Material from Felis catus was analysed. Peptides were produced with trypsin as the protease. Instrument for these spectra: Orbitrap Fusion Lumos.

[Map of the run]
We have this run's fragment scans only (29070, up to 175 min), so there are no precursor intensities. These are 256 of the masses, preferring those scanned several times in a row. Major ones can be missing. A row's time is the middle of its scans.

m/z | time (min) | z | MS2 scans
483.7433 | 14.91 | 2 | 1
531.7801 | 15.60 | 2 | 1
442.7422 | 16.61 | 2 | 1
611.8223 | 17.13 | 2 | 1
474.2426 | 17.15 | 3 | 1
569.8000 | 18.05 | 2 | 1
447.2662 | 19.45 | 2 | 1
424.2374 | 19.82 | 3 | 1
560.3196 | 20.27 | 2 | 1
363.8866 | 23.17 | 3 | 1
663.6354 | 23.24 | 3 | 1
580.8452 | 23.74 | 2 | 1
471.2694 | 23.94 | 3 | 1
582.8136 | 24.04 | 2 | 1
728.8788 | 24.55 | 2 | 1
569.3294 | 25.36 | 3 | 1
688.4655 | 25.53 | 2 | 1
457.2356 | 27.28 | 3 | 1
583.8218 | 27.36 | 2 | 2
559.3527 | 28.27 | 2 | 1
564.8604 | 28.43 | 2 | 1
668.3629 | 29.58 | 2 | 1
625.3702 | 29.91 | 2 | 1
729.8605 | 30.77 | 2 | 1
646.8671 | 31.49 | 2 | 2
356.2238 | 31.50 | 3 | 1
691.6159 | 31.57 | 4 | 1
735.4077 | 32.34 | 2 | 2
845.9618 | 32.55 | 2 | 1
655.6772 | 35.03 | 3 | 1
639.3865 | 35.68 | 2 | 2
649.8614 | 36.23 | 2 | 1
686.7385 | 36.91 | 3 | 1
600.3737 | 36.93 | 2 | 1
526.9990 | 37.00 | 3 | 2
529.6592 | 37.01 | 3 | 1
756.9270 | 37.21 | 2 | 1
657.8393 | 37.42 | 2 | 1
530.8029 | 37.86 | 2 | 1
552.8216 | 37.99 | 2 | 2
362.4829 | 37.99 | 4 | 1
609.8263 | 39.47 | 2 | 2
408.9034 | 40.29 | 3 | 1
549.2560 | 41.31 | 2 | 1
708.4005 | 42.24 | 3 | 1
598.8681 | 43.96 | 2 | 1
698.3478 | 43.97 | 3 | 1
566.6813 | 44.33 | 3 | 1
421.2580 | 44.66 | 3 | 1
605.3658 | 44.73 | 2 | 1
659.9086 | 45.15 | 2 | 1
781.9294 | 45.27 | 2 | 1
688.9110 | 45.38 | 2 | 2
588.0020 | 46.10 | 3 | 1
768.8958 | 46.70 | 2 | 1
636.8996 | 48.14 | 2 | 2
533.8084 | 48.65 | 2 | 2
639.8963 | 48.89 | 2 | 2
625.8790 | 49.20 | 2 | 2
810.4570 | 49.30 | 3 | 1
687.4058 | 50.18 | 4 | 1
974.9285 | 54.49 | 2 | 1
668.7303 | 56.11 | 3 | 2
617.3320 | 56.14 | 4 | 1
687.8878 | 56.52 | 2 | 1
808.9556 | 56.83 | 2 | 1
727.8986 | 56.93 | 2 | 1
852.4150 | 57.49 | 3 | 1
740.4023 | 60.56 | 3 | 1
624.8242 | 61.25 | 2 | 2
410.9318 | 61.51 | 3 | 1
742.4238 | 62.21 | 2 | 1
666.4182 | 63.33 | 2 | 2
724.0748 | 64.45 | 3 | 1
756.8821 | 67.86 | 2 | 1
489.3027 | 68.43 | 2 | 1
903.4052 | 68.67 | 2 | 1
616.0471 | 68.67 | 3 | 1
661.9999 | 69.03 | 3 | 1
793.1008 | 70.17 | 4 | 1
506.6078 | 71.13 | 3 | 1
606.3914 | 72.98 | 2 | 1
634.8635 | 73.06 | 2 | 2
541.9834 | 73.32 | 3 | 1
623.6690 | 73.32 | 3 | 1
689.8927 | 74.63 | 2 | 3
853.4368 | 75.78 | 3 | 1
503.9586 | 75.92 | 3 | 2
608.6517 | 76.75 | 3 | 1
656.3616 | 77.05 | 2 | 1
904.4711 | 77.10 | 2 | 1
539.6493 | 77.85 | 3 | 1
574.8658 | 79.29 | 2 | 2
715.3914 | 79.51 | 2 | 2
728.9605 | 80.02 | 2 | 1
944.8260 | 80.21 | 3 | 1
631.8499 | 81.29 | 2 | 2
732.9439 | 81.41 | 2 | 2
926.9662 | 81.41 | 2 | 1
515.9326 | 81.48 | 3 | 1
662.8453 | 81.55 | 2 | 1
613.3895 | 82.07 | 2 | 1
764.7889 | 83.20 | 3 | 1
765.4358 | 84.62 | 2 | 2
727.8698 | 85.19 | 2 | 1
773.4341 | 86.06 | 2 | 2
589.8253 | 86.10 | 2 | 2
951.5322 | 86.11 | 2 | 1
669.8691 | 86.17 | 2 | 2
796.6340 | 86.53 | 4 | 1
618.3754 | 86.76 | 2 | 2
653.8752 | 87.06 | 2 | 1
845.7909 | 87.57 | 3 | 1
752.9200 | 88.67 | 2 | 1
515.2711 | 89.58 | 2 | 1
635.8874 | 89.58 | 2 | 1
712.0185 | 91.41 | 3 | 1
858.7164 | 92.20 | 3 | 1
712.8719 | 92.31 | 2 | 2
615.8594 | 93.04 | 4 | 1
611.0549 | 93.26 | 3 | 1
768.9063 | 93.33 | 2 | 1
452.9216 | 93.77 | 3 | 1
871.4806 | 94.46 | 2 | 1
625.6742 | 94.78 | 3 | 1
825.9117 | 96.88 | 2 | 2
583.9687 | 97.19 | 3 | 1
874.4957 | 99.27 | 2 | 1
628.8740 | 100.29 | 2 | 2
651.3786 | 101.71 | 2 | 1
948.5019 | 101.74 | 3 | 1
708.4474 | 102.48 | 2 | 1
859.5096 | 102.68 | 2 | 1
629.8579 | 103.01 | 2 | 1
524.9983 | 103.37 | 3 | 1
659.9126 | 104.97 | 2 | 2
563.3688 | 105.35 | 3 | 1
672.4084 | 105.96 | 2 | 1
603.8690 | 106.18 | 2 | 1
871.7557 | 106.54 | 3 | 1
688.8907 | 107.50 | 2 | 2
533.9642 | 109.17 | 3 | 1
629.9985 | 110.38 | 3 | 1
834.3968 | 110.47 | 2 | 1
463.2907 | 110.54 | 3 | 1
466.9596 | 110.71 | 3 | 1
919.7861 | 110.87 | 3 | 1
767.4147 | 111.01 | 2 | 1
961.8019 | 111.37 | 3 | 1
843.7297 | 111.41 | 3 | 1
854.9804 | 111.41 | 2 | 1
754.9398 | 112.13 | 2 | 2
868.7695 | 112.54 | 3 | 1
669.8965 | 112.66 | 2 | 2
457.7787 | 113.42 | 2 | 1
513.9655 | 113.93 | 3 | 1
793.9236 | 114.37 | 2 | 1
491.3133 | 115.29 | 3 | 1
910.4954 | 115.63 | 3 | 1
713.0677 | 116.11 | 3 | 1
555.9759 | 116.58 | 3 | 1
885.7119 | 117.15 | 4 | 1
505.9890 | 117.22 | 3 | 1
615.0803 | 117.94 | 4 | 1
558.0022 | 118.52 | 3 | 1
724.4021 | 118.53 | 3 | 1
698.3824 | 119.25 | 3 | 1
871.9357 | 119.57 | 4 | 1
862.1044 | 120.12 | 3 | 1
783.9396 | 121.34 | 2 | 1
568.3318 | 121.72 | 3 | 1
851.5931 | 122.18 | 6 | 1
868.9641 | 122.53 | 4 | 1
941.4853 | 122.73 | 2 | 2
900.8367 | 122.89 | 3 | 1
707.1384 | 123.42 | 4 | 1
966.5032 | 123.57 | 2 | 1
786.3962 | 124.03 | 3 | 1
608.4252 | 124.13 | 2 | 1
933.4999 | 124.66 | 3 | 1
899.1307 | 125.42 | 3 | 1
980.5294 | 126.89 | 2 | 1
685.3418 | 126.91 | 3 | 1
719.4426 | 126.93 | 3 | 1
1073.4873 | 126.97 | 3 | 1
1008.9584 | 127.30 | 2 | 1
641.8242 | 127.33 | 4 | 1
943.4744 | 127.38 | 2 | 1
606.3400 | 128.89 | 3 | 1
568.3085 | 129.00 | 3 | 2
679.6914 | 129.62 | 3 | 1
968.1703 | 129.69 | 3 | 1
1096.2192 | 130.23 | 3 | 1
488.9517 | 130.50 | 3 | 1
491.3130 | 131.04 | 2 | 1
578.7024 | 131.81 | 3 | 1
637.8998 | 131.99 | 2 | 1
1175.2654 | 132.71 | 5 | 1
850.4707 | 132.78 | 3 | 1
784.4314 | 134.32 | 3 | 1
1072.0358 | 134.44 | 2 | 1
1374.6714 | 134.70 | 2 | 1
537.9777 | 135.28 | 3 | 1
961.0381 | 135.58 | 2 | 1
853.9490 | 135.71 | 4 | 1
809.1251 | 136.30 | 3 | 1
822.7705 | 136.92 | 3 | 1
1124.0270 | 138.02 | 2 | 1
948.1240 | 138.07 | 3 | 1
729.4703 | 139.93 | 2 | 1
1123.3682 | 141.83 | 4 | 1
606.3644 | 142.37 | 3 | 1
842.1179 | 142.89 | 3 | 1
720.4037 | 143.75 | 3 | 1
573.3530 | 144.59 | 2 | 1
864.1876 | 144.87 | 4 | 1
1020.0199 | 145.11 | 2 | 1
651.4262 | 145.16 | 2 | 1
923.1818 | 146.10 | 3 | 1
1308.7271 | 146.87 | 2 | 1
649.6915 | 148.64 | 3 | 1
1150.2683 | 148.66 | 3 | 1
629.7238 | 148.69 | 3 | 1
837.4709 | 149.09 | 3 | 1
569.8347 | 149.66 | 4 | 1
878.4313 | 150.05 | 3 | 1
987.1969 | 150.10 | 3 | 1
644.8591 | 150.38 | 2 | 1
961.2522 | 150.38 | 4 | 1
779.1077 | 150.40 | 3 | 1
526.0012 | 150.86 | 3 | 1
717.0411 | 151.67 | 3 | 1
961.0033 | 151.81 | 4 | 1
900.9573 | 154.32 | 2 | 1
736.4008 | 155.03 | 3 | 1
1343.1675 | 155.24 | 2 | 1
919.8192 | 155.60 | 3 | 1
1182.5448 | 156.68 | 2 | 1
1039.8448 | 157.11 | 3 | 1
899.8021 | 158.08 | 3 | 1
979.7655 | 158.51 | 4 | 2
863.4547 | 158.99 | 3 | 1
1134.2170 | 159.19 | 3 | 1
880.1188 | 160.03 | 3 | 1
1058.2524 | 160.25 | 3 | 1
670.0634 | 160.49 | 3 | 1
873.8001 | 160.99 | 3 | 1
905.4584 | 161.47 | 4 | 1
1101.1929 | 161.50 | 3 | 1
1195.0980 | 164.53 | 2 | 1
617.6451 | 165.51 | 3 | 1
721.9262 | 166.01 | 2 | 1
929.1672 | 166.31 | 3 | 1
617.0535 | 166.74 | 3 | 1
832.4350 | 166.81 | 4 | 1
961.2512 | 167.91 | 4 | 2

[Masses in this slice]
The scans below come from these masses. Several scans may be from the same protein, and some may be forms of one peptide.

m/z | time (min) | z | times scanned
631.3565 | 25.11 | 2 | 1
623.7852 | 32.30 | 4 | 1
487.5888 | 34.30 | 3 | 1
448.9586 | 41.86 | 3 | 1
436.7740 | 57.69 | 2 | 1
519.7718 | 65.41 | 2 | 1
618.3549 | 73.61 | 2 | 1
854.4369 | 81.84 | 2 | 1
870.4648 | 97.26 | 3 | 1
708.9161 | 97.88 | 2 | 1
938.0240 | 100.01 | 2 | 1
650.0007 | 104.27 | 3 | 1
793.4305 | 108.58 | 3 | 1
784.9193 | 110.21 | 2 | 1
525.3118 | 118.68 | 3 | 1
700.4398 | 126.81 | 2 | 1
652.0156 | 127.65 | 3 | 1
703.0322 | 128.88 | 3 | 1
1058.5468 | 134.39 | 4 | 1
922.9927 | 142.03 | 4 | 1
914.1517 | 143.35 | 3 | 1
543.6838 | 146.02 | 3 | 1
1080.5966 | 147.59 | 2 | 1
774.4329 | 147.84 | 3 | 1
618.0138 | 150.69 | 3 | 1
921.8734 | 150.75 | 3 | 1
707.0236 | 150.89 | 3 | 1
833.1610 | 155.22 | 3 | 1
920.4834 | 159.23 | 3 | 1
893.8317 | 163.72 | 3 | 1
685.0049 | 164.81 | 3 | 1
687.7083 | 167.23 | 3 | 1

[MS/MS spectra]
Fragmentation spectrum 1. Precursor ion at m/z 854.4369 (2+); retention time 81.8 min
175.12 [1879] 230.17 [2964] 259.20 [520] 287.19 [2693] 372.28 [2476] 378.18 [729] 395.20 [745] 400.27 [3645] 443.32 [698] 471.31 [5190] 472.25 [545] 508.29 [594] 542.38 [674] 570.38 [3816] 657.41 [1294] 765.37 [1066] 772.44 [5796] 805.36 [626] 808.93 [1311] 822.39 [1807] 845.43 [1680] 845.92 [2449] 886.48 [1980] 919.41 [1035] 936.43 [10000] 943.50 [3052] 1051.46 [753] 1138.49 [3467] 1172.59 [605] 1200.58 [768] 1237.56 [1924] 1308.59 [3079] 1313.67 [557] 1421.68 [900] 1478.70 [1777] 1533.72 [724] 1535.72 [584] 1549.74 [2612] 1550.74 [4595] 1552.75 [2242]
Labelled peaks: 175.12: y_1, 395.20: y_3, 508.29: y_4, 765.37: y_6, 822.39: y_7, 936.43: y_8, 1051.46: y_9, 1138.49: y_10, 1237.56: y_11, 1308.59: y_12, 1421.68: y_13, 287.19: b_1, 400.27: b_2, 471.31: b_3, 570.38: b_4, 657.41: b_5, 772.44: b_6, 886.48: b_7, 943.50: b_8, 1200.58: b_10, 1313.67: b_11, 378.18: y_3-NH3, 805.36: y_7-NH3, 919.41: y_8-NH3, 259.20: a_1, 372.28: a_2, 443.32: a_3, 542.38: a_4, 1172.59: a_10, 845.43: parent-H2O^2+, 845.92: parent-NH3^2+, 230.17: intact tag
What it could be:
1. (+229.16)-GLAVSDNGPC(+57.02)LGYR - 99%
Source protein: Long-chain-fatty-acid--CoA ligase (ACSL5, A0ABI7W132)

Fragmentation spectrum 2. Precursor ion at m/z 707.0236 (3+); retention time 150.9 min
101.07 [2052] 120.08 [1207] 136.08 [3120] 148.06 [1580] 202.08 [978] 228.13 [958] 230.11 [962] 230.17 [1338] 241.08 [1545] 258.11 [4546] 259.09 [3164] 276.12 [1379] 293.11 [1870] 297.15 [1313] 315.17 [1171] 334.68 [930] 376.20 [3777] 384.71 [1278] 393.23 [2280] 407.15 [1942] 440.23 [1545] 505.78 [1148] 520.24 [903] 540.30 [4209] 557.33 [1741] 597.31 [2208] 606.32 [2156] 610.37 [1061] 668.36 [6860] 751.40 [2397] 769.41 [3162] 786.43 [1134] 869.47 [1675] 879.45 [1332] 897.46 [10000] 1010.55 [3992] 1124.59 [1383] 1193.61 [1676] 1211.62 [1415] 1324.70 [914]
Labelled peaks: 148.06: y_1, 276.12: y_2, 393.23: b_1, 540.30: b_2, 668.36: b_3, 769.41: b_4, 897.46: b_5, 1010.55: b_6, 1124.59: b_7, 1211.62: b_8, 1324.70: b_9, 258.11: y_2-H2O, 259.09: y_2-NH3, 751.40: b_4-H2O, 879.45: b_5-H2O, 1193.61: b_8-H2O, 869.47: a_5, 202.08: int NS, 228.13: int IN, 230.11: int QT, 293.11: int YE, 297.15: int INS-H2O, 315.17: int INS, 407.15: int YEN, 520.24: int LYEN, 101.07: Q immonium, 120.08: F immonium, 136.08: Y immonium, 230.17: intact tag
What it could be:
1. (+229.16)-YFQTQINSLYENIQE - 99%
Source protein: Long-chain-fatty-acid--CoA ligase (ACSL5, A0ABI7W132)

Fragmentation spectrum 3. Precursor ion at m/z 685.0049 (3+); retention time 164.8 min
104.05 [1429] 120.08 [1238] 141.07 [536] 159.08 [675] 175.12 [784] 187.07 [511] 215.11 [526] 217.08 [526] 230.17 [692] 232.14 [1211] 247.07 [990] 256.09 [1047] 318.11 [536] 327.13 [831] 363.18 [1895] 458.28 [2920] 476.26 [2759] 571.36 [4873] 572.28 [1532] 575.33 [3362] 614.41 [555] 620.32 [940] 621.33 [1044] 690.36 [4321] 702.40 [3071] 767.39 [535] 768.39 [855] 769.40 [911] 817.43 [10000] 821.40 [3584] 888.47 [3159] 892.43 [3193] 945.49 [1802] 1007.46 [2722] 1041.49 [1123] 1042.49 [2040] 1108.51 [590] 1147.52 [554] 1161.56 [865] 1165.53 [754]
Labelled peaks: 175.12: y_1, 232.14: y_2, 363.18: y_3, 476.26: y_4, 575.33: y_5, 690.36: y_6, 821.40: y_7, 892.43: y_8, 1007.46: y_9, 1108.51: y_10, 1165.53: y_11, 458.28: b_2, 571.36: b_3, 702.40: b_4, 817.43: b_5, 888.47: b_6, 945.49: b_7, 1161.56: b_9, 215.11: y_2-NH3, 1147.52: y_11-H2O, 141.07: int GT-H2O, 159.08: int GT, 187.07: int DA, 217.08: int TD, 247.07: int MD, 318.11: int MDA, 104.05: M immonium, 230.17: intact tag
What it could be:
1. (+229.16)-LDLMDAGTDAMDVLMGR - 99%
Source protein: Dynamin-1-like protein (A0ABI7Y544)

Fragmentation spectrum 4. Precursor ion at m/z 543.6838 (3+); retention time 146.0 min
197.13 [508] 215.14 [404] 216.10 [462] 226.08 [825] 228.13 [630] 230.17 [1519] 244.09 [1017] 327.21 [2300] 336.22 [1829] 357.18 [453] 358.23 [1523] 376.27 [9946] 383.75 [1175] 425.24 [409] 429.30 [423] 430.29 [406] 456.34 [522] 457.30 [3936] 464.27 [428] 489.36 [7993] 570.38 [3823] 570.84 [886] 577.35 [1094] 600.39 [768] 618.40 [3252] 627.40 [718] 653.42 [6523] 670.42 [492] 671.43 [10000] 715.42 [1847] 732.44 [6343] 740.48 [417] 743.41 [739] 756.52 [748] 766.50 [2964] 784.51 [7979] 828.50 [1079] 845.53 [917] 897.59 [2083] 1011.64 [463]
Labelled peaks: 376.27: y_1, 489.36: y_2, 618.40: y_3, 732.44: y_4, 845.53: y_5, 358.23: b_1, 457.30: b_2, 570.38: b_3, 671.43: b_4, 784.51: b_5, 897.59: b_6, 1011.64: b_7, 600.39: y_3-H2O, 715.42: y_4-NH3, 828.50: y_5-NH3, 627.40: y_9-H2O^2+, 653.42: b_4-H2O, 766.50: b_5-H2O, 429.30: a_2, 756.52: a_5, 197.13: int IT-H2O, 215.14: int IT, 216.10: int NE-CO, 226.08: int NE-H2O, 228.13: int LN, 244.09: int NE, 357.18: int LNE, 230.17: intact tag
What it could be:
1. (+229.16)-QVITLLNELK(+229.16) - 99%
Source protein: Acetyl-CoA acyltransferase 1 (ACAA1, A0ABI7WP67)

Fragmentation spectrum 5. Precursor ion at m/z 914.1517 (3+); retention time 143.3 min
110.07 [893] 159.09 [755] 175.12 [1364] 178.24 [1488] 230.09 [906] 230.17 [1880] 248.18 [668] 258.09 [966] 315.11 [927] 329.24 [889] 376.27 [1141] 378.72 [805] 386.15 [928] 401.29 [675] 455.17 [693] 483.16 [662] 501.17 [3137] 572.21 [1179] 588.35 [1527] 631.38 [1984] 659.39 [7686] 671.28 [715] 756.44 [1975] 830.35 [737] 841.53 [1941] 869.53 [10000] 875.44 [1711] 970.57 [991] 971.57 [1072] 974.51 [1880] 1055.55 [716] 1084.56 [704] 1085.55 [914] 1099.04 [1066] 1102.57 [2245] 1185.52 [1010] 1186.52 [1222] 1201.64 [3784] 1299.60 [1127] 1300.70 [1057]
Labelled peaks: 175.12: y_1, 401.29: y_3, 631.38: y_5, 875.44: y_7, 974.51: y_8, 1102.57: y_9, 1201.64: y_10, 1300.70: y_11, 329.24: b_1, 588.35: b_4, 659.39: b_5, 756.44: b_6, 869.53: b_7, 1084.56: y_9-H2O, 1085.55: y_9-NH3, 841.53: a_7, 230.09: int PC(+57.02)-CO, 258.09: int PC(+57.02), 315.11: int PC(+57.02)G, 386.15: int PC(+57.02)GA, 501.17: int PC(+57.02)GAD, 572.21: int PC(+57.02)GADA, 230.17: intact tag
What it could be:
1. (+229.16)-VTTGAPIPC(+57.02)GADAVVQVEDTELIR - 99%
Source protein: MoaB/Mog domain-containing protein (GPHN, A0ABI8A6I7)

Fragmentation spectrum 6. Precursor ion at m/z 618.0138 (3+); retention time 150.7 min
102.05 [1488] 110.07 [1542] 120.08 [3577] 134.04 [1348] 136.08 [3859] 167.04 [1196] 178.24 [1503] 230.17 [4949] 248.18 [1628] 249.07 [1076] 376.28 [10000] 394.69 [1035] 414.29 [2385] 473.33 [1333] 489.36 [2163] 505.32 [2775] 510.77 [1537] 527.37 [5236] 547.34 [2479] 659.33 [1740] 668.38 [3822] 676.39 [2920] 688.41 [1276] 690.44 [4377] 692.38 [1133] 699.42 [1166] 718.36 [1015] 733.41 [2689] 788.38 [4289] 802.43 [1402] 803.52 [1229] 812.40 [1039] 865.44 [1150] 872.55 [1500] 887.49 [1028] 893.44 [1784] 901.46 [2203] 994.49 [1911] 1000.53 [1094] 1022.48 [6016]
Labelled peaks: 376.28: y_1, 505.32: y_2, 668.38: y_3, 659.33: b_3, 788.38: b_4, 901.46: b_5, 1000.53: b_6, 102.05: E immonium, 136.08: Y immonium, 230.17: intact tag
What it could be:
1. (+229.16)-DWQEIVALYEK(+229.16) - 99%
Source protein: CDK5 regulatory subunit associated protein 3 (CDK5RAP3, A0ABI8AJ81)

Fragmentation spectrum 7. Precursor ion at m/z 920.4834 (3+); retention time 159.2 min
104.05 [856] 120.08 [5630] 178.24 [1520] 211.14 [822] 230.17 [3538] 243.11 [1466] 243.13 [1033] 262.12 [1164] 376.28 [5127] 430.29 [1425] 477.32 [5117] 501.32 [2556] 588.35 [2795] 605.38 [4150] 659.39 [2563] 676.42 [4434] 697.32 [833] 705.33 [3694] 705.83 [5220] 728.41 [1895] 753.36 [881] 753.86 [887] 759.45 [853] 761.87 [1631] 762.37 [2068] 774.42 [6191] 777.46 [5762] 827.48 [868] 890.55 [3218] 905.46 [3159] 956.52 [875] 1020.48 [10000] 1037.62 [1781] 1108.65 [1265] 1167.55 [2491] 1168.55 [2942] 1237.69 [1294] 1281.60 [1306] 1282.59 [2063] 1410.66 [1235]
Labelled peaks: 376.28: y_1, 477.32: y_2, 605.38: y_3, 676.42: y_4, 777.46: y_5, 890.55: y_6, 1037.62: y_7, 1108.65: y_8, 1237.69: y_9, 430.29: b_2, 501.32: b_3, 588.35: b_4, 659.39: b_5, 774.42: b_6, 905.46: b_7, 1020.48: b_8, 1167.55: b_9, 1281.60: b_10, 759.45: y_5-H2O, 243.11: int NQ, 243.13: int LE, 262.12: int FN, 104.05: M immonium, 120.08: F immonium, 230.17: intact tag, 1168.55: b_9 M+1
What it could be:
1. (+229.16)-SIASADMDFNQLEAFLTAQTK(+229.16) - 99%
Source protein: COMM domain-containing protein 1 (COMMD1, A0ABI7VR59)

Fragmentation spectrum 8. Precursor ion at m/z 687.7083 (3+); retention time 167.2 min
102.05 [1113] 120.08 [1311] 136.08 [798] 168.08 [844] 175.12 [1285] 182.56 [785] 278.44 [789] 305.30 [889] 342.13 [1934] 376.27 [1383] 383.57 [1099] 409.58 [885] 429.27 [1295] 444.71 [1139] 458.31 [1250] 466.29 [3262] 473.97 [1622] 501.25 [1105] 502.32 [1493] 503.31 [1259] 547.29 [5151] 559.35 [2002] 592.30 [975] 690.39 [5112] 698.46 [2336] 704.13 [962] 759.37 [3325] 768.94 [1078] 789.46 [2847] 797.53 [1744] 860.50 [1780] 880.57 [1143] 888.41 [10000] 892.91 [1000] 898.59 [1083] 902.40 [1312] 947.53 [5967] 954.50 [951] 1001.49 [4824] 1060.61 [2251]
Labelled peaks: 175.12: y_1, 458.31: y_4, 559.35: y_5, 690.39: y_6, 789.46: y_7, 860.50: y_8, 947.53: y_9, 1060.61: y_10, 547.29: b_3, 759.37: b_5, 888.41: b_6, 1001.49: b_7, 342.13: int PDE, 102.05: E immonium
What it could be:
1. (+229.16)-DTTPDELLSAVMTAVLR - 99%
Source protein: Acetyl-CoA acyltransferase 1 (ACAA1, A0ABI7WP67)

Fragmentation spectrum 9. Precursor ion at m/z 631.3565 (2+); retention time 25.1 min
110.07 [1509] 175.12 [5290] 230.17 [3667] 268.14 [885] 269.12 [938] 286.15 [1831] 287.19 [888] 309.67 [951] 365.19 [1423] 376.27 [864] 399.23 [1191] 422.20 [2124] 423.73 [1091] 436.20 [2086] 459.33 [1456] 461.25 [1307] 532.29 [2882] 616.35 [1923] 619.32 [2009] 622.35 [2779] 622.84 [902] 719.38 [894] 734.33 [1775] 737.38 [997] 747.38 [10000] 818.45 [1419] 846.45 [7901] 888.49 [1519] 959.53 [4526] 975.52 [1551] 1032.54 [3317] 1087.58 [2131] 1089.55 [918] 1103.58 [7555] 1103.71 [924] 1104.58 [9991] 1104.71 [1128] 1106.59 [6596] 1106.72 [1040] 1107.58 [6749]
Labelled peaks: 175.12: y_1, 888.49: y_8, 975.52: y_9, 287.19: b_1, 461.25: b_3, 532.29: b_4, 619.32: b_5, 747.38: b_6, 846.45: b_7, 959.53: b_8, 286.15: y_2-NH3, 399.23: y_3-NH3, 719.38: a_6, 818.45: a_7, 622.35: parent-H2O^2+, 622.84: parent-NH3^2+, 230.17: intact tag
What it could be:
1. (+229.16)-GSSASQVLQR - 99%
Source protein: Solute carrier family 25 member 3 (SLC25A3, A0ABI7Z7D7)

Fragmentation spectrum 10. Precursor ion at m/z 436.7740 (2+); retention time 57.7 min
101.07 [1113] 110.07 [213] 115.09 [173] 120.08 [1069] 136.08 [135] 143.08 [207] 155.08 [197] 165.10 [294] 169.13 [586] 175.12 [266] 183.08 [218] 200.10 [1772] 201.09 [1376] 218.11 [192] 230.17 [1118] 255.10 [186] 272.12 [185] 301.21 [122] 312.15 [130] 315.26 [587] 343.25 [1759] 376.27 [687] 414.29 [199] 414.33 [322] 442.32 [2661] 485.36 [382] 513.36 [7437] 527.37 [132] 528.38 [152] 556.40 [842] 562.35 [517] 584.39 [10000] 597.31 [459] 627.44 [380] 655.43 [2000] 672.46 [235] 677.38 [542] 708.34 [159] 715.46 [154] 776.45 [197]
Labelled peaks: 218.11: y_3, 442.32: b_2, 513.36: b_3, 584.39: b_4, 655.43: b_5, 200.10: y_3-H2O, 414.33: a_2, 485.36: a_3, 556.40: a_4, 627.44: a_5, 115.09: int AA-CO, 143.08: int AA, 230.17: intact tag
What it could be:
1. (+229.16)-VLAAAAAG - 80%
Source protein: Laminin subunit gamma 1 (LAMC1, A0ABI7WDT1), if the peptide is right

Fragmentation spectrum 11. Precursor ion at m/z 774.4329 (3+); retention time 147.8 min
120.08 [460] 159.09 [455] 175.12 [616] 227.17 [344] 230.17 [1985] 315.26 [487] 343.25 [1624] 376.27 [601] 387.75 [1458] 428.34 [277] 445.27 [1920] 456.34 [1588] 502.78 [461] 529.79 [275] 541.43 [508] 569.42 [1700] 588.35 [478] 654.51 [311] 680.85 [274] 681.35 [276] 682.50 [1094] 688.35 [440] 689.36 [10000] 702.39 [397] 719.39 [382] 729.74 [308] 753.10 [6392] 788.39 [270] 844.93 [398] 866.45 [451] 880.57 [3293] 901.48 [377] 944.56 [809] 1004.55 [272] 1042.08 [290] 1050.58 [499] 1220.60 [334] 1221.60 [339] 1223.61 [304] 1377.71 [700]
Labelled peaks: 175.12: y_1, 387.75: y_4^2+, 445.27: y_5^2+, 1004.55: y_6, 502.78: y_6^2+, 1377.71: y_9, 689.36: y_9^2+, 343.25: b_1, 456.34: b_2, 569.42: b_3, 682.50: b_4, 944.56: b_6, 680.85: y_9-NH3^2+, 880.57: b_6-CH4SO, 315.26: a_1, 428.34: a_2, 541.43: a_3, 654.51: a_4, 753.10: parent-CH4SO^3+, 227.17: int II, 120.08: F immonium, 230.17: intact tag, 681.35: y_9-NH3^2+ M+1
What it could be:
1. (+229.16)-LIILM(+15.99)DPFEDDLK(+229.16)ER - 99%
Source protein: Long-chain-fatty-acid--CoA ligase (ACSL5, A0ABI7W132)

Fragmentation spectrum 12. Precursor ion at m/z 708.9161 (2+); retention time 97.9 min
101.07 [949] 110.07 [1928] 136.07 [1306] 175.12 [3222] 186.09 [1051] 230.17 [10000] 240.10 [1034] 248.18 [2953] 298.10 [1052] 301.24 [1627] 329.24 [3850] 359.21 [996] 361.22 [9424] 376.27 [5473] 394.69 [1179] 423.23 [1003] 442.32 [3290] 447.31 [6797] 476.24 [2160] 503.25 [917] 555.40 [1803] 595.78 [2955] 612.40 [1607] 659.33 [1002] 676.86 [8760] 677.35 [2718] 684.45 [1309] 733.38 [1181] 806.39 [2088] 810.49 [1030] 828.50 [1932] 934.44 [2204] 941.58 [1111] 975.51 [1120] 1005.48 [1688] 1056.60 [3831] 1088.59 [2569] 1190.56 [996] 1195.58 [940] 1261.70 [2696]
Labelled peaks: 175.12: y_1, 361.22: y_3, 476.24: y_4, 733.38: y_7, 975.51: y_9, 1088.59: y_10, 329.24: b_1, 442.32: b_2, 555.40: b_3, 684.45: b_4, 828.50: b_6, 941.58: b_7, 1056.60: b_8, 659.33: y_6-NH3, 810.49: b_6-H2O, 301.24: a_1, 230.17: intact tag
What it could be:
1. (+229.16)-VLIEGSIN(+0.98)SVR - 99%
Source protein: Actin related protein 2/3 complex subunit 4 (TPRG1L, A0ABI7WYR9)

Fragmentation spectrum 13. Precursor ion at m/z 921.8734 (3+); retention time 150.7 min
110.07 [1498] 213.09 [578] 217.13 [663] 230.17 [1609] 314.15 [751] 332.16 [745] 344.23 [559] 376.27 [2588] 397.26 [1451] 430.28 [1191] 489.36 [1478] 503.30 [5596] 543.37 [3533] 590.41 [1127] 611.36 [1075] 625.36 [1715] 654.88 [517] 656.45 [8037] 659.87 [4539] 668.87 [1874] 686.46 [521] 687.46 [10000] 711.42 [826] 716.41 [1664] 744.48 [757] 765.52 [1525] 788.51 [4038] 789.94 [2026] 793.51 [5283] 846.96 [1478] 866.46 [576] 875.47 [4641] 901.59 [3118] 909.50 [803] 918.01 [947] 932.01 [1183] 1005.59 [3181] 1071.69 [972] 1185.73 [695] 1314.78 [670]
Labelled peaks: 376.27: y_1, 489.36: y_2, 590.41: y_3, 687.46: y_4, 344.23: y_4^2+, 788.51: y_5, 901.59: y_6, 1071.69: y_8, 1185.73: y_9, 1314.78: y_10, 430.28: b_2, 543.37: b_3, 656.45: b_4, 793.51: b_5, 397.26: b_5^2+, 1005.59: b_7, 503.30: b_7^2+, 625.36: b_9^2+, 668.87: b_10^2+, 789.94: b_12^2+, 846.96: b_13^2+, 875.47: b_14^2+, 932.01: b_15^2+, 659.87: b_10-H2O^2+, 716.41: b_11-H2O^2+, 866.46: b_14-H2O^2+, 765.52: a_5, 213.09: int PD, 314.15: int PFS-H2O, 332.16: int PFS, 110.07: H immonium, 230.17: intact tag
What it could be:
1. (+229.16)-SILLHPDPFSIENGLLTPTLK(+229.16) - 99%
Source protein: Long-chain-fatty-acid--CoA ligase (ACSL5, A0ABI7W132)

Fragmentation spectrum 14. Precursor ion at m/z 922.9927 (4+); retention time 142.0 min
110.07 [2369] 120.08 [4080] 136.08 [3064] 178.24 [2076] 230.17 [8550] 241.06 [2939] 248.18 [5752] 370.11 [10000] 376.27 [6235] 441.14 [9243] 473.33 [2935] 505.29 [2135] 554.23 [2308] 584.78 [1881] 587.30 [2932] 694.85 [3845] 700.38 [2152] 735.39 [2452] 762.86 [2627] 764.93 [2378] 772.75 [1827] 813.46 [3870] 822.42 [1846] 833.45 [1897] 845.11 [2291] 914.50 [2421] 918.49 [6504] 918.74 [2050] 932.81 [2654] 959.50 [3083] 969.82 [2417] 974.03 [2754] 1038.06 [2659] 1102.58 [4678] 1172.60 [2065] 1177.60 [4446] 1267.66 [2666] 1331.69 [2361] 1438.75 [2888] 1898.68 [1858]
Labelled peaks: 376.27: y_1, 694.85: y_9^2+, 1038.06: y_13^2+, 1102.58: y_14^2+, 735.39: y_14^3+, 845.11: y_17^3+, 1331.69: y_18^2+, 1438.75: y_20^2+, 959.50: y_20^3+, 587.30: b_3, 700.38: b_4, 813.46: b_5, 914.50: b_6, 918.49: parent-H2O^4+, 918.74: parent-NH3^4+, 230.17: intact tag
What it could be:
1. (+229.16)-ENNIITLETDIEQ(+0.98)SLK(+229.16)PEEERDQEK(+229.16) - 50%
2. (+229.16)-ENNIITLETDIEQSLK(+229.16)PEEERDQ(+0.98)EK(+229.16) - 10%
3. (+229.16)-ENNIITLETDIEQSLK(+229.16)PEEERDQEK(+229.16) isolated at M+1 - 5%
Source protein: non-specific serine/threonine protein kinase (SLK, A0ABI7VZE5), if the peptide is right

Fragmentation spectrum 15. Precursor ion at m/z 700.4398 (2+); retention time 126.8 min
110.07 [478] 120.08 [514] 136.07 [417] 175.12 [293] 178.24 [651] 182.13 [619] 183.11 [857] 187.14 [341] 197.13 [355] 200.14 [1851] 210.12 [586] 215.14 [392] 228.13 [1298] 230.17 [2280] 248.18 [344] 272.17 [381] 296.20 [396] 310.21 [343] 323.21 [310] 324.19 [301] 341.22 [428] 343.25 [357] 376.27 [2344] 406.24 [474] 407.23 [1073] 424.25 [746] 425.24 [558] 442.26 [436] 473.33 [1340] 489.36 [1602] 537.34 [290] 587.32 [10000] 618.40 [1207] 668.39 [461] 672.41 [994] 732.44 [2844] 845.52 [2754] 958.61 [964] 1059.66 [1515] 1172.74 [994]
Against scan 4, this peptide measures about 229.16 Da lighter. Recurring here: that scan's y_1, y_2, y_3, y_4 and y_5. Moved by the same mass: scan 4's b_2 to 228.13, b_3 to 341.22, b_4 to 442.26.
Labelled peaks: 376.27: y_1, 489.36: y_2, 618.40: y_3, 732.44: y_4, 845.52: y_5, 958.61: y_6, 1059.66: y_7, 1172.74: y_8, 228.13: b_2, 341.22: b_3, 442.26: b_4, 210.12: b_2-H2O, 323.21: b_3-H2O, 324.19: b_3-NH3, 424.25: b_4-H2O, 425.24: b_4-NH3, 537.34: b_5-H2O, 200.14: a_2, 187.14: int IT-CO, 197.13: int IT-H2O, 215.14: int IT, 230.17: intact tag
What it could be:
1. QVITLLNELK(+229.16) - 99%
Source protein: Acetyl-CoA acyltransferase 1 (ACAA1, A0ABI7WP67)

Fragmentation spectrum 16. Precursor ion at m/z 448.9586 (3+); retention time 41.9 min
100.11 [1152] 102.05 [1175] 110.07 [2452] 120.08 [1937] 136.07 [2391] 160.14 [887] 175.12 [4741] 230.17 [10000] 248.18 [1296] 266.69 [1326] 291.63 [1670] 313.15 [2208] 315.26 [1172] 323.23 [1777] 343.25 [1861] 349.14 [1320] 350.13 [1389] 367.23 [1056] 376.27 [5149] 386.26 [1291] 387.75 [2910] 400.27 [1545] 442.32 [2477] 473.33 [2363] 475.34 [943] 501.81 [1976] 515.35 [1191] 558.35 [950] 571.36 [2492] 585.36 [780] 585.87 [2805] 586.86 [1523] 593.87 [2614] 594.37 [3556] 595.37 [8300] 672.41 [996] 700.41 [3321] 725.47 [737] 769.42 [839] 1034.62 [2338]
Labelled peaks: 175.12: y_1, 266.69: y_2^2+, 323.23: y_3^2+, 387.75: y_4^2+, 501.81: y_6^2+, 343.25: b_1, 442.32: b_2, 571.36: b_3, 700.41: b_4, 585.87: b_6^2+, 515.35: y_2-NH3, 315.26: a_1, 672.41: a_4, 102.05: E immonium, 230.17: intact tag
What it could be:
1. (+229.16)-IVEEIK(+229.16)R - 50%
2. (+229.16)-LVEEIK(+229.16)R - 50%
Mass alone cannot separate the I and L versions.
Source protein: Histidine--tRNA ligase, cytoplasmic (HARS1, A0ABI8AAL7)

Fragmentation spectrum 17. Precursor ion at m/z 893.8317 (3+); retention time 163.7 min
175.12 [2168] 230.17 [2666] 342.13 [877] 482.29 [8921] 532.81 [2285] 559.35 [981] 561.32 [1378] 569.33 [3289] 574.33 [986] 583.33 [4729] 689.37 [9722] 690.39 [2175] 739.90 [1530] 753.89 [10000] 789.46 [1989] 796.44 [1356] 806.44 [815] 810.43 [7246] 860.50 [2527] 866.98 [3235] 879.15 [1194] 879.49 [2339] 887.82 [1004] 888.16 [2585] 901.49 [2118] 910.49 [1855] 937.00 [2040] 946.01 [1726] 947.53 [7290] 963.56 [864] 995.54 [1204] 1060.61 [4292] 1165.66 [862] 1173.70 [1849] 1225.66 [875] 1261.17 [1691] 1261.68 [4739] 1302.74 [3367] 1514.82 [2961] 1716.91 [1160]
Compared with scan 8, the neutral mass is about 618.37 Da heavier. Recurring here: scan 8's y_1, y_5, y_6, y_7, y_8, y_9 and y_10. Shifted by that mass: scan 8's b_3 to 1165.66 (b_7 here).
Labelled peaks: 175.12: y_1, 559.35: y_5, 690.39: y_6, 789.46: y_7, 860.50: y_8, 947.53: y_9, 1060.61: y_10, 1173.70: y_11, 1302.74: y_12, 1514.82: y_14, 1716.91: y_16, 963.56: b_5, 482.29: b_5^2+, 532.81: b_6^2+, 1165.66: b_7, 583.33: b_7^2+, 689.37: b_9^2+, 753.89: b_10^2+, 810.43: b_11^2+, 866.98: b_12^2+, 910.49: b_13^2+, 946.01: b_14^2+, 995.54: b_15^2+, 574.33: b_7-H2O^2+, 901.49: b_13-H2O^2+, 937.00: b_14-H2O^2+, 887.82: parent-H2O^3+, 888.16: parent-NH3^3+, 342.13: int PDE, 230.17: intact tag
What it could be:
1. (+229.16)-GGFK(+229.16)DTTPDELLSAVMTAVLR - 99%
Source protein: Acetyl-CoA acyltransferase 1 (ACAA1, A0ABI7WP67)

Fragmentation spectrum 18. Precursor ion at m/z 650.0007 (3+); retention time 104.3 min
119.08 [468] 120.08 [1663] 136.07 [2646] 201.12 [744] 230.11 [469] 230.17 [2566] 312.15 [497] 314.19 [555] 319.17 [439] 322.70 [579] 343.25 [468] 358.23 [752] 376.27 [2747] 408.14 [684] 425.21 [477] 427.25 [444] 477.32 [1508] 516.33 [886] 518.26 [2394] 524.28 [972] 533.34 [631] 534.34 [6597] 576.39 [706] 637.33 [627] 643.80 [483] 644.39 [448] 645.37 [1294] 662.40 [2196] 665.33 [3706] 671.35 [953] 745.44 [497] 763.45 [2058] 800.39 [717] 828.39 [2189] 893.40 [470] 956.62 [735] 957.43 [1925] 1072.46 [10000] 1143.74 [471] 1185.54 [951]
Labelled peaks: 376.27: y_1, 477.32: y_2, 534.34: y_3, 662.40: y_4, 763.45: y_5, 358.23: b_1, 518.26: b_2, 665.33: b_3, 828.39: b_4, 957.43: b_5, 1072.46: b_6, 1185.54: b_7, 516.33: y_3-H2O, 644.39: y_4-H2O, 645.37: y_4-NH3, 322.70: y_4-H2O^2+, 745.44: y_5-H2O, 637.33: a_3, 800.39: a_4, 230.11: int TQ, 408.14: int YED, 120.08: F immonium, 136.07: Y immonium, 230.17: intact tag
What it could be:
1. (+229.16)-QC(+57.02)FYEDITQGTK(+229.16) - 99%
Source protein: GOLD domain-containing protein (TMED7, A0ABI7Y1Z9)

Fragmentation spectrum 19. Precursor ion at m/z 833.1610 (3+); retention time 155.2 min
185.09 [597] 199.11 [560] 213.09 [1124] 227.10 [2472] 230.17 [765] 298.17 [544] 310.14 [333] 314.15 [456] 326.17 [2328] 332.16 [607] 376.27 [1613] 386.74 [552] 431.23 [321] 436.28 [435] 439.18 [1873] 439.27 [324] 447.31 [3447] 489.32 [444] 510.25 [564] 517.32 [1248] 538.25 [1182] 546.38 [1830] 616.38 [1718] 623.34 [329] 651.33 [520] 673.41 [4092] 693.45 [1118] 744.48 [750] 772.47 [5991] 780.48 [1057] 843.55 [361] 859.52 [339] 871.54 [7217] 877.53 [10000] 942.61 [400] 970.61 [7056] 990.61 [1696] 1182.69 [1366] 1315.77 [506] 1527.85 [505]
Labelled peaks: 376.27: y_1, 447.31: y_2, 546.38: y_3, 693.45: y_4, 780.48: y_5, 877.53: y_6, 439.27: y_6^2+, 990.61: y_7, 1315.77: y_10, 1527.85: y_12, 517.32: b_3, 616.38: b_4, 673.41: b_5, 772.47: b_6, 871.54: b_7, 970.61: b_8, 1182.69: b_10, 859.52: y_6-H2O, 489.32: a_3, 744.48: a_6, 843.55: a_7, 942.61: a_8, 185.09: int PS, 199.11: int PE-CO, 213.09: int PD, 227.10: int PE, 298.17: int LPS, 310.14: int PDP, 314.15: int PSF-H2O, 326.17: int PEV, 332.16: int PSF, 431.23: int PSFV, 439.18: int PDPE, 538.25: int PDPEV, 623.34: int PEVLPS, 651.33: int PDPEVL, 230.17: intact tag
What it could be:
1. (+229.16)-SSLVGVVVPDPEVLPSFVAK(+229.16) - 99%
Source protein: Long-chain-fatty-acid--CoA ligase (ACSL5, A0ABI7W132)

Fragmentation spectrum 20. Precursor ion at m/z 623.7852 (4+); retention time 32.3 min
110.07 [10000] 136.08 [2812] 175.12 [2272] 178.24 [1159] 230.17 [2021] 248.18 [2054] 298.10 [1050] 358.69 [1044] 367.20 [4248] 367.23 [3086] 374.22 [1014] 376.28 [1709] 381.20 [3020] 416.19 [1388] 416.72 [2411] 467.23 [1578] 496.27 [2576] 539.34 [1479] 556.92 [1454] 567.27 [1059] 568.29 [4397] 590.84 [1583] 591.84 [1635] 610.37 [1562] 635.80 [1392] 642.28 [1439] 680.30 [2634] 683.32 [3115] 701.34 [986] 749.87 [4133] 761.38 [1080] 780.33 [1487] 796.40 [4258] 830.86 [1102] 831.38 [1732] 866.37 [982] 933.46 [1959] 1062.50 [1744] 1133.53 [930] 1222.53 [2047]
Labelled peaks: 175.12: y_1, 568.29: y_4, 683.32: y_5, 796.40: y_6, 933.46: y_7, 467.23: y_7^2+, 1062.50: y_8, 1222.53: y_9, 680.30: y_10^2+, 830.86: y_12^2+, 866.37: y_13^2+, 367.23: b_1, 496.27: b_2, 761.38: b_4, 381.20: b_4^2+, 416.72: b_5^2+, 1133.53: b_7, 567.27: b_7^2+, 635.80: b_8^2+, 780.33: b_10^2+, 642.28: b_13^3+, 831.38: parent^3+, 298.10: int HC(+57.02), 110.07: H immonium, 136.08: Y immonium, 230.17: intact tag
What it could be:
1. (+229.16)-HEQHAWDHC(+57.02)EHLDYVMR - 99%
Source protein: NADH dehydrogenase [ubiquinone] 1 beta subcomplex subunit 7 (NDUFB7, A0ABI8AS26)

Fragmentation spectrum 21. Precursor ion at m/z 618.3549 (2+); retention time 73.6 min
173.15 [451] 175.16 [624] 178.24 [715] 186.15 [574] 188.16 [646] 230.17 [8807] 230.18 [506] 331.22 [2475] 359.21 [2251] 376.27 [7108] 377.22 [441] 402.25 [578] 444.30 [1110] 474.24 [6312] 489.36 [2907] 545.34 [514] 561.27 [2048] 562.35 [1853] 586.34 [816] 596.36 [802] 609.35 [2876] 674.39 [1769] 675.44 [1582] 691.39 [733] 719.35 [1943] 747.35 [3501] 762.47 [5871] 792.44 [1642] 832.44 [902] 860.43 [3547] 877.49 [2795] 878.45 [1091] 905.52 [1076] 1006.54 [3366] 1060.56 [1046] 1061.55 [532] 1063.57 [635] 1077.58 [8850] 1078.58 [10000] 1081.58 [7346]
Labelled peaks: no assignments
What it could be: unassigned

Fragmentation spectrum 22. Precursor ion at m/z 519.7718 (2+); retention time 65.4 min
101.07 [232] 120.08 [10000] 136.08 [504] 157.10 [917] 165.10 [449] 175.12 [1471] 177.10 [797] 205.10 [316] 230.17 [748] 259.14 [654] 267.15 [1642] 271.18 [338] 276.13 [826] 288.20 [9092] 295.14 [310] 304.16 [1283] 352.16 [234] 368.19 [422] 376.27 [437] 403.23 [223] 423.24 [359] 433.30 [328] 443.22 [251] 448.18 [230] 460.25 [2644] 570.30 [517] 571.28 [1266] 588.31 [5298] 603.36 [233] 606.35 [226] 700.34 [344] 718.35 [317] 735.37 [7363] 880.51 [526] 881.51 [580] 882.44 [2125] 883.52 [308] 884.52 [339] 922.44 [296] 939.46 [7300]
Labelled peaks: 175.12: y_1, 288.20: y_2, 403.23: y_3, 460.25: y_4, 588.31: y_5, 735.37: y_6, 368.19: y_6^2+, 882.44: y_7, 939.46: y_8, 157.10: b_2, 304.16: b_3, 271.18: y_2-NH3, 443.22: y_4-NH3, 570.30: y_5-H2O, 571.28: y_5-NH3, 718.35: y_6-NH3, 922.44: y_8-NH3, 177.10: int GF-CO, 205.10: int GF, 267.15: int FF-CO, 276.13: int FQ, 295.14: int FF, 352.16: int GFF, 448.18: int FQGD, 101.07: Q immonium, 120.08: F immonium
What it could be:
1. VGFFQGDIR - 99%
Source protein: Long-chain-fatty-acid--CoA ligase (ACSL5, A0ABI7W132)

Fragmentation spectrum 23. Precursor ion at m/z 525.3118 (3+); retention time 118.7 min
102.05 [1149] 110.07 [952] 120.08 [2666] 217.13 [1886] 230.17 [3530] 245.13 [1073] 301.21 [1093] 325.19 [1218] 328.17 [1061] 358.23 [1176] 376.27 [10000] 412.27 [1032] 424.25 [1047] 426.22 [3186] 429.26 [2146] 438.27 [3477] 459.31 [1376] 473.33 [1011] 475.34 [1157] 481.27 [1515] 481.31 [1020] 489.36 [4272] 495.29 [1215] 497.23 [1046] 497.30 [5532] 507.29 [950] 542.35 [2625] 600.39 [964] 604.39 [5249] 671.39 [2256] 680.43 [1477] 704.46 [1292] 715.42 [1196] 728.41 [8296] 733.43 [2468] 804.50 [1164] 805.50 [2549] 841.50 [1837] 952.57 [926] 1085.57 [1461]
Labelled peaks: 376.27: y_1, 489.36: y_2, 604.39: y_3, 733.43: y_4, 358.23: b_1, 429.26: b_2, 542.35: b_3, 671.39: b_4, 728.41: b_5, 841.50: b_6, 1085.57: b_8, 715.42: y_4-H2O, 102.05: E immonium, 230.17: intact tag
What it could be:
1. (+229.16)-QALEGLEDLK(+229.16) - 99%
Source protein: Histidine--tRNA ligase, cytoplasmic (HARS1, A0ABI8AAL7)

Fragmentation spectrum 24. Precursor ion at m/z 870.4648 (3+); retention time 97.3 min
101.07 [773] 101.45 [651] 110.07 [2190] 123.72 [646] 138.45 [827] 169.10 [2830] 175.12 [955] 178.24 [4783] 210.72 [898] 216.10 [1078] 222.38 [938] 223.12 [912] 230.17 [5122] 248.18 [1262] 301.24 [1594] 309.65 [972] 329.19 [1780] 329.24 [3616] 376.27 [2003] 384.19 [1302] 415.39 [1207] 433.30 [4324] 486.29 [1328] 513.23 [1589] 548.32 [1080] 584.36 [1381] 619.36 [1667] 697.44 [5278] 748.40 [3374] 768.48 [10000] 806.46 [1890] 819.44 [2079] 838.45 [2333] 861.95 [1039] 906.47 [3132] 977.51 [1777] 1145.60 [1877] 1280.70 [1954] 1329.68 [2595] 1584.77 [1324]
Labelled peaks: 376.27: y_1, 433.30: y_2, 548.32: y_3, 619.36: y_4, 748.40: y_5, 819.44: y_6, 906.47: y_7, 977.51: y_8, 1145.60: y_10, 1329.68: y_12, 329.24: b_1, 584.36: b_4, 697.44: b_5, 768.48: b_6, 1280.70: b_11, 301.24: a_1, 169.10: int AP, 216.10: int SQ, 384.19: int PASQ, 513.23: int PASQE, 101.07: Q immonium, 230.17: intact tag
What it could be:
1. (+229.16)-VPSALAPASQEPSPAASAEADGK(+229.16) - 99%
Source protein: Dynamin-1-like protein (A0ABI7Y544)

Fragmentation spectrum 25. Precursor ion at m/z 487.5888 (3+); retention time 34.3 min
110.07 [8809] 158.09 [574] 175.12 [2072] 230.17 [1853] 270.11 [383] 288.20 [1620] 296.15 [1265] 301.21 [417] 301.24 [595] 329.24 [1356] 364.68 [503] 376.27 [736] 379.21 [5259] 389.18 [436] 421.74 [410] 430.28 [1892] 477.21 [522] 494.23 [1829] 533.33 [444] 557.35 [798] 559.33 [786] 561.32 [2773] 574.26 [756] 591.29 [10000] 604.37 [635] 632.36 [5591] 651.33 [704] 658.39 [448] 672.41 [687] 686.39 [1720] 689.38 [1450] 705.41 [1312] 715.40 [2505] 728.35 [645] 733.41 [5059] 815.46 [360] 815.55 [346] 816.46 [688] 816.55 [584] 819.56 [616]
Labelled peaks: 175.12: y_1, 379.21: y_3, 494.23: y_4, 591.29: y_5, 296.15: y_5^2+, 728.35: y_6, 364.68: y_6^2+, 329.24: b_1, 430.28: b_2, 561.32: b_3, 632.36: b_4, 733.41: b_5, 158.09: y_1-NH3, 477.21: y_4-NH3, 574.26: y_5-NH3, 715.40: b_5-H2O, 301.24: a_1, 533.33: a_3, 604.37: a_4, 705.41: a_5, 270.11: int PDG, 110.07: H immonium, 230.17: intact tag
What it could be:
1. (+229.16)-VTMATHPDGFR - 99%
Source protein: Aspartate dehydrogenase domain-containing protein (A0ABI8AL06)

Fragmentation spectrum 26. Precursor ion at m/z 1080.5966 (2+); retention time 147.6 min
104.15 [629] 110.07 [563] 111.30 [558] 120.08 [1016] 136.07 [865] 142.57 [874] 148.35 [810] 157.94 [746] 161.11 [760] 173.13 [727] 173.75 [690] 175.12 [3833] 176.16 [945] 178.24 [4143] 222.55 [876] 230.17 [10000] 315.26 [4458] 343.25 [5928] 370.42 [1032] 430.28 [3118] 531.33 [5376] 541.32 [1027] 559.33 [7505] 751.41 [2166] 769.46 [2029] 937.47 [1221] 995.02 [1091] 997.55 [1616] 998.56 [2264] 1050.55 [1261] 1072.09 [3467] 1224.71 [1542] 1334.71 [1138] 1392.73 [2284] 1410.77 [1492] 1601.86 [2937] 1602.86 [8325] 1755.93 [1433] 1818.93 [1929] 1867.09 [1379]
Labelled peaks: 175.12: y_1, 751.41: y_6, 937.47: y_8, 1050.55: y_9, 1334.71: y_12, 1601.86: y_15, 343.25: b_1, 430.28: b_2, 559.33: b_3, 769.46: b_5, 997.55: b_8, 541.32: b_3-H2O, 315.26: a_1, 531.33: a_3, 1072.09: parent-NH3^2+, 136.07: Y immonium, 230.17: intact tag
What it could be:
1. (+229.16)-LSEPLGGNLLGEYTQLAR - 99%
Source protein: CN hydrolase domain-containing protein (NIT1, A0ABI7YBL3)

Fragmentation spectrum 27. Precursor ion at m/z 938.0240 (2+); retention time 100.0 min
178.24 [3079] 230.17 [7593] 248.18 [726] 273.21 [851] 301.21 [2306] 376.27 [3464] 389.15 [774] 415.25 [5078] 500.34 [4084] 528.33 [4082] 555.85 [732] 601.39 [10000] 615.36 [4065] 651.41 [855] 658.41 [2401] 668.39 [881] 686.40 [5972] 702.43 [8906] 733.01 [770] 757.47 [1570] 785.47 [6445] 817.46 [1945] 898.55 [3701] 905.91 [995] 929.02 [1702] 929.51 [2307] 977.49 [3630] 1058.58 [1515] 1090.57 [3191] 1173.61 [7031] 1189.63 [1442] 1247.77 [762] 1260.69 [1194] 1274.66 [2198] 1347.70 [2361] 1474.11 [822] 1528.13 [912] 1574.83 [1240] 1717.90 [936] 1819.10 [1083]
Labelled peaks: 376.27: y_1, 601.39: y_3, 702.43: y_4, 817.46: y_5, 977.49: y_6, 1090.57: y_7, 1189.63: y_8, 1260.69: y_9, 1347.70: y_10, 1574.83: y_12, 301.21: b_1, 415.25: b_2, 528.33: b_3, 615.36: b_4, 686.40: b_5, 785.47: b_6, 898.55: b_7, 1058.58: b_8, 1173.61: b_9, 1274.66: b_10, 668.39: b_5-H2O, 273.21: a_1, 500.34: a_3, 658.41: a_5, 757.47: a_6, 929.02: parent-H2O^2+, 929.51: parent-NH3^2+, 389.15: int IC(+57.02)D, 230.17: intact tag
What it could be:
1. (+229.16)-ANISAVIC(+57.02)DTPQK(+229.16) - 99%
Source protein: Long-chain-fatty-acid--CoA ligase (ACSL5, A0ABI7W132)

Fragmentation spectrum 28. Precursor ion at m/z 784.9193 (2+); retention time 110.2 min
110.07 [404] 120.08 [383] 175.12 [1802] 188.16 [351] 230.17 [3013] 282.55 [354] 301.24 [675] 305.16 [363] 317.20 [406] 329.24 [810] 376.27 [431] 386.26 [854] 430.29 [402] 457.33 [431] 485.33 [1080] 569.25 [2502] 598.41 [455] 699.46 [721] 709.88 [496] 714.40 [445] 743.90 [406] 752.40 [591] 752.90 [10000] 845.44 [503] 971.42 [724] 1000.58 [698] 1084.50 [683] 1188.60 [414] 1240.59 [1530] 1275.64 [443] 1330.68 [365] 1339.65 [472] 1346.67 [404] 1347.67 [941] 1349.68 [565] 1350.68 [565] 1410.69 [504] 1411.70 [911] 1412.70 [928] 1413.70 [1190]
Labelled peaks: 175.12: y_1, 569.25: y_4, 971.42: y_8, 1084.50: y_9, 1240.59: y_11, 329.24: b_1, 386.26: b_2, 485.33: b_3, 598.41: b_4, 699.46: b_5, 1000.58: b_8, 305.16: y_2-NH3, 301.24: a_1, 457.33: a_3, 120.08: F immonium, 230.17: intact tag
What it could be:
1. (+229.16)-VGVLTVSDSC(+57.02)FR - 99%
Source protein: MoaB/Mog domain-containing protein (GPHN, A0ABI8A6I7)

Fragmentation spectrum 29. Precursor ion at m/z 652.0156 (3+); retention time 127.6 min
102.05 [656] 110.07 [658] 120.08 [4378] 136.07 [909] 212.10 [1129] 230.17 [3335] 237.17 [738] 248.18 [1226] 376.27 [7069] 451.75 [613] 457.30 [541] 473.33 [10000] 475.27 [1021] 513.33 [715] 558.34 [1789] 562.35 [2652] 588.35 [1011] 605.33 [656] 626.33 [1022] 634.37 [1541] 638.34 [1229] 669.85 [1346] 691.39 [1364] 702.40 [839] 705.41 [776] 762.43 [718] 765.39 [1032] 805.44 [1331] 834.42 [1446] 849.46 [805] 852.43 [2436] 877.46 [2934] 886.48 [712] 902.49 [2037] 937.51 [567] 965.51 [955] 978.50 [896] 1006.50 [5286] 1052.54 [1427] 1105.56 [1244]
Labelled peaks: 376.27: y_1, 473.33: y_2, 237.17: y_2^2+, 588.35: y_3, 702.40: y_4, 849.46: y_5, 457.30: b_2, 558.34: b_3, 705.41: b_4, 762.43: b_5, 877.46: b_6, 1006.50: b_7, 1105.56: b_8, 978.50: a_7, 102.05: E immonium, 120.08: F immonium, 230.17: intact tag
What it could be:
1. (+229.16)-LNTFGDEVFNDPK(+229.16) - 99%
Source protein: Laminin subunit gamma 1 (LAMC1, A0ABI7WDT1)

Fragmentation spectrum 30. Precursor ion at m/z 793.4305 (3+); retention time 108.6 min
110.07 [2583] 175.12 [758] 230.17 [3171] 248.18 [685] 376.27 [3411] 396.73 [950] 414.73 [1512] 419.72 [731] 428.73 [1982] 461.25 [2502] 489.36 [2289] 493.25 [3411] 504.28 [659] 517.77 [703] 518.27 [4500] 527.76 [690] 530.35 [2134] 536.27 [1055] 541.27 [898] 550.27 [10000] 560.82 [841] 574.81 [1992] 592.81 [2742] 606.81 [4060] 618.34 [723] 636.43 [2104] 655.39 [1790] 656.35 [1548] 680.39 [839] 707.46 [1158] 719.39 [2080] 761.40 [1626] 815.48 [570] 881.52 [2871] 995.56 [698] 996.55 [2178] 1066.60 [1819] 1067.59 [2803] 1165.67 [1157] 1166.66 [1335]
Labelled peaks: 376.27: y_1, 489.36: y_2, 636.43: y_3, 707.46: y_4, 881.52: y_6, 996.55: y_7, 1067.59: y_8, 1166.66: y_9, 618.34: b_4, 719.39: b_5, 428.73: b_6^2+, 493.25: b_7^2+, 550.27: b_8^2+, 606.81: b_9^2+, 656.35: b_10^2+, 655.39: b_5-CH4SO, 419.72: b_6-H2O^2+, 541.27: b_8-H2O^2+, 110.07: H immonium, 230.17: intact tag
What it could be:
1. (+229.16)-GAM(+15.99)LTHENIVAN(+0.98)SSAFLK(+229.16) - 98%
Source protein: Long-chain-fatty-acid--CoA ligase (ACSL5, A0ABI7W132)

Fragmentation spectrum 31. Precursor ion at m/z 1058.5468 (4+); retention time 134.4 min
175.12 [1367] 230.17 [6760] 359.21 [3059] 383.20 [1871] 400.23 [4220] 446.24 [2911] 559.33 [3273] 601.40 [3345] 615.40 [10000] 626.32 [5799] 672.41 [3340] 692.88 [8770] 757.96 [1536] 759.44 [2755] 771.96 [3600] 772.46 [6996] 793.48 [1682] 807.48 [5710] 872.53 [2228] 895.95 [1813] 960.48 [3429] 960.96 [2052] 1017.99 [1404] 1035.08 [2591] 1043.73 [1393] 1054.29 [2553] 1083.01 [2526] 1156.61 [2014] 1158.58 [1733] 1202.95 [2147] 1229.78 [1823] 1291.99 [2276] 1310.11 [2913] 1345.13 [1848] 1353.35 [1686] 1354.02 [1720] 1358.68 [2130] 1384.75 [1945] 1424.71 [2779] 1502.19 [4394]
Labelled peaks: 175.12: y_1, 400.23: y_3, 626.32: y_5, 1384.75: y_9, 692.88: y_9^2+, 895.95: y_13^2+, 960.48: y_14^2+, 1017.99: y_15^2+, 1345.13: y_21^2+, 359.21: b_1, 446.24: b_2, 559.33: b_3, 672.41: b_4, 759.44: b_5, 872.53: b_6, 1229.78: b_7, 615.40: b_7^2+, 771.96: b_10^2+, 807.48: b_11^2+, 1156.61: b_17^2+, 383.20: y_3-NH3, 1054.29: parent-NH3^4+, 230.17: intact tag
What it could be:
1. (+229.16)-ESLLSLK(+229.16)PSEAPELDEDEGFSDWSQK(+229.16)PEPQR - 99%
Source protein: Lymphocyte specific protein 1 (LSP1, A0ABI7W3R6)

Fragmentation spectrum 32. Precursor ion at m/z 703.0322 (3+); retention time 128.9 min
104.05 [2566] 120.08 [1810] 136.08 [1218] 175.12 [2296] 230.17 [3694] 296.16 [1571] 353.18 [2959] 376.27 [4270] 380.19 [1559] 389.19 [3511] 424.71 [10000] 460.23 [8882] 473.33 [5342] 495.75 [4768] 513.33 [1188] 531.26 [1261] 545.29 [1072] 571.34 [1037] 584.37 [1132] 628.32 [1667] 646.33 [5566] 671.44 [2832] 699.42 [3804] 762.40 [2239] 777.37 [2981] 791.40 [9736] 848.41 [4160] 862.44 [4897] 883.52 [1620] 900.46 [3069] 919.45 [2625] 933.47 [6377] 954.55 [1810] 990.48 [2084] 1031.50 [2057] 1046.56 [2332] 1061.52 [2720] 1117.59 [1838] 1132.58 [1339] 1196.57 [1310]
Labelled peaks: 175.12: y_1, 791.40: y_7, 862.44: y_8, 933.47: y_9, 1046.56: y_10, 1117.59: y_11, 545.29: b_3, 646.33: b_4, 777.37: b_5, 848.41: b_6, 919.45: b_7, 990.48: b_8, 1061.52: b_9, 628.32: b_4-H2O, 104.05: M immonium, 120.08: F immonium, 230.17: intact tag
What it could be:
1. (+229.16)-NSNTMAAAALAAPSLGFDR - 99%
Source protein: Aspartate dehydrogenase domain-containing protein (A0ABI8AL06)

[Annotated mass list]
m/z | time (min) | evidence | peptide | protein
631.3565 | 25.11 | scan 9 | (+229.16)-GSSASQVLQR | SLC25A3
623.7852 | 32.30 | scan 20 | (+229.16)-HEQHAWDHC(+57.02)EHLDYVMR | NDUFB7
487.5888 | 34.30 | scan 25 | (+229.16)-VTMATHPDGFR | Aspartate dehydrogenase domain-containing protein (A0ABI8AL06)
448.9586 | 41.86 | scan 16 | (+229.16)-IVEEIK(+229.16)R (I or L uncertain) | HARS1
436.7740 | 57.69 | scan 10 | (+229.16)-VLAAAAAG (uncertain) | LAMC1, if the peptide is right
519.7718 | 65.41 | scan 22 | VGFFQGDIR | ACSL5
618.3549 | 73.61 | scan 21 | unlabelled | -
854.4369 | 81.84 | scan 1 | (+229.16)-GLAVSDNGPC(+57.02)LGYR | ACSL5
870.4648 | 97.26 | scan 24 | (+229.16)-VPSALAPASQEPSPAASAEADGK(+229.16) | Dynamin-1-like protein (A0ABI7Y544)
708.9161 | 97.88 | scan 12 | (+229.16)-VLIEGSIN(+0.98)SVR | TPRG1L
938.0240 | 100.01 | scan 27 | (+229.16)-ANISAVIC(+57.02)DTPQK(+229.16) | ACSL5
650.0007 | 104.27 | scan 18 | (+229.16)-QC(+57.02)FYEDITQGTK(+229.16) | TMED7
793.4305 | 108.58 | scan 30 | (+229.16)-GAM(+15.99)LTHENIVAN(+0.98)SSAFLK(+229.16) | ACSL5
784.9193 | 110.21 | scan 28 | (+229.16)-VGVLTVSDSC(+57.02)FR | GPHN
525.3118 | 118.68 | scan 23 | (+229.16)-QALEGLEDLK(+229.16) | HARS1
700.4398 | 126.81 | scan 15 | QVITLLNELK(+229.16) | ACAA1
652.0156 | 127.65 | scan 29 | (+229.16)-LNTFGDEVFNDPK(+229.16) | LAMC1
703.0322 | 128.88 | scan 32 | (+229.16)-NSNTMAAAALAAPSLGFDR | Aspartate dehydrogenase domain-containing protein (A0ABI8AL06)
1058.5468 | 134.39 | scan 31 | (+229.16)-ESLLSLK(+229.16)PSEAPELDEDEGFSDWSQK(+229.16)PEPQR | LSP1
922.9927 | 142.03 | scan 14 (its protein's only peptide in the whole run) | (+229.16)-ENNIITLETDIEQ(+0.98)SLK(+229.16)PEEERDQEK(+229.16) (only a guess) | SLK, if the peptide is right (rests on one peptide)
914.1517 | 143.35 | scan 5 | (+229.16)-VTTGAPIPC(+57.02)GADAVVQVEDTELIR | GPHN
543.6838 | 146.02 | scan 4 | (+229.16)-QVITLLNELK(+229.16) | ACAA1
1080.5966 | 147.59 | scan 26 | (+229.16)-LSEPLGGNLLGEYTQLAR | NIT1
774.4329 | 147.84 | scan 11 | (+229.16)-LIILM(+15.99)DPFEDDLK(+229.16)ER | ACSL5
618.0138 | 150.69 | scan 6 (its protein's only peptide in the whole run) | (+229.16)-DWQEIVALYEK(+229.16) | CDK5RAP3 (rests on one peptide)
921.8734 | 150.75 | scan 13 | (+229.16)-SILLHPDPFSIENGLLTPTLK(+229.16) | ACSL5
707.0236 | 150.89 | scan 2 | (+229.16)-YFQTQINSLYENIQE | ACSL5
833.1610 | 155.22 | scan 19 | (+229.16)-SSLVGVVVPDPEVLPSFVAK(+229.16) | ACSL5
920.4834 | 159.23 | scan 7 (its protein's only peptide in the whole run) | (+229.16)-SIASADMDFNQLEAFLTAQTK(+229.16) | COMMD1 (rests on one peptide)
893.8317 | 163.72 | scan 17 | (+229.16)-GGFK(+229.16)DTTPDELLSAVMTAVLR | ACAA1
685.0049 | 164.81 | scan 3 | (+229.16)-LDLMDAGTDAMDVLMGR | Dynamin-1-like protein (A0ABI7Y544)
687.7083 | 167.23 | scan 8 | (+229.16)-DTTPDELLSAVMTAVLR | ACAA1

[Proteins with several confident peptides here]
- Scans 1, 2, 11, 13, 19, 22, 27 and 30: 8 peptides of Long-chain-fatty-acid--CoA ligase (ACSL5, A0ABI7W132). These scans cover residues 137-150, 231-243, 261-275, 323-340, 379-387, 633-652, 693-713 and 722-736 of its 736 residues.
- Scans 3 and 24: 2 peptides of Dynamin-1-like protein (A0ABI7Y544). These scans cover residues 269-285 and 588-610 of its 788 residues.
- Scans 4, 8, 15 and 17: 3 peptides of Acetyl-CoA acyltransferase 1 (ACAA1, A0ABI7WP67). These scans cover residues 56-76 and 388-397 of its 426 residues.
- Scans 5 and 28: 2 peptides of MoaB/Mog domain-containing protein (GPHN, A0ABI8A6I7). These scans cover residues 17-28 and 503-526 of its 828 residues.
- Scans 16 and 23: 2 peptides of Histidine--tRNA ligase, cytoplasmic (HARS1, A0ABI8AAL7). These scans cover residues 294-303 and 494-500 of its 509 residues.
- Scans 25 and 32: 2 peptides of Aspartate dehydrogenase domain-containing protein (A0ABI8AL06). These scans cover residues 178-188 and 220-238 of its 313 residues.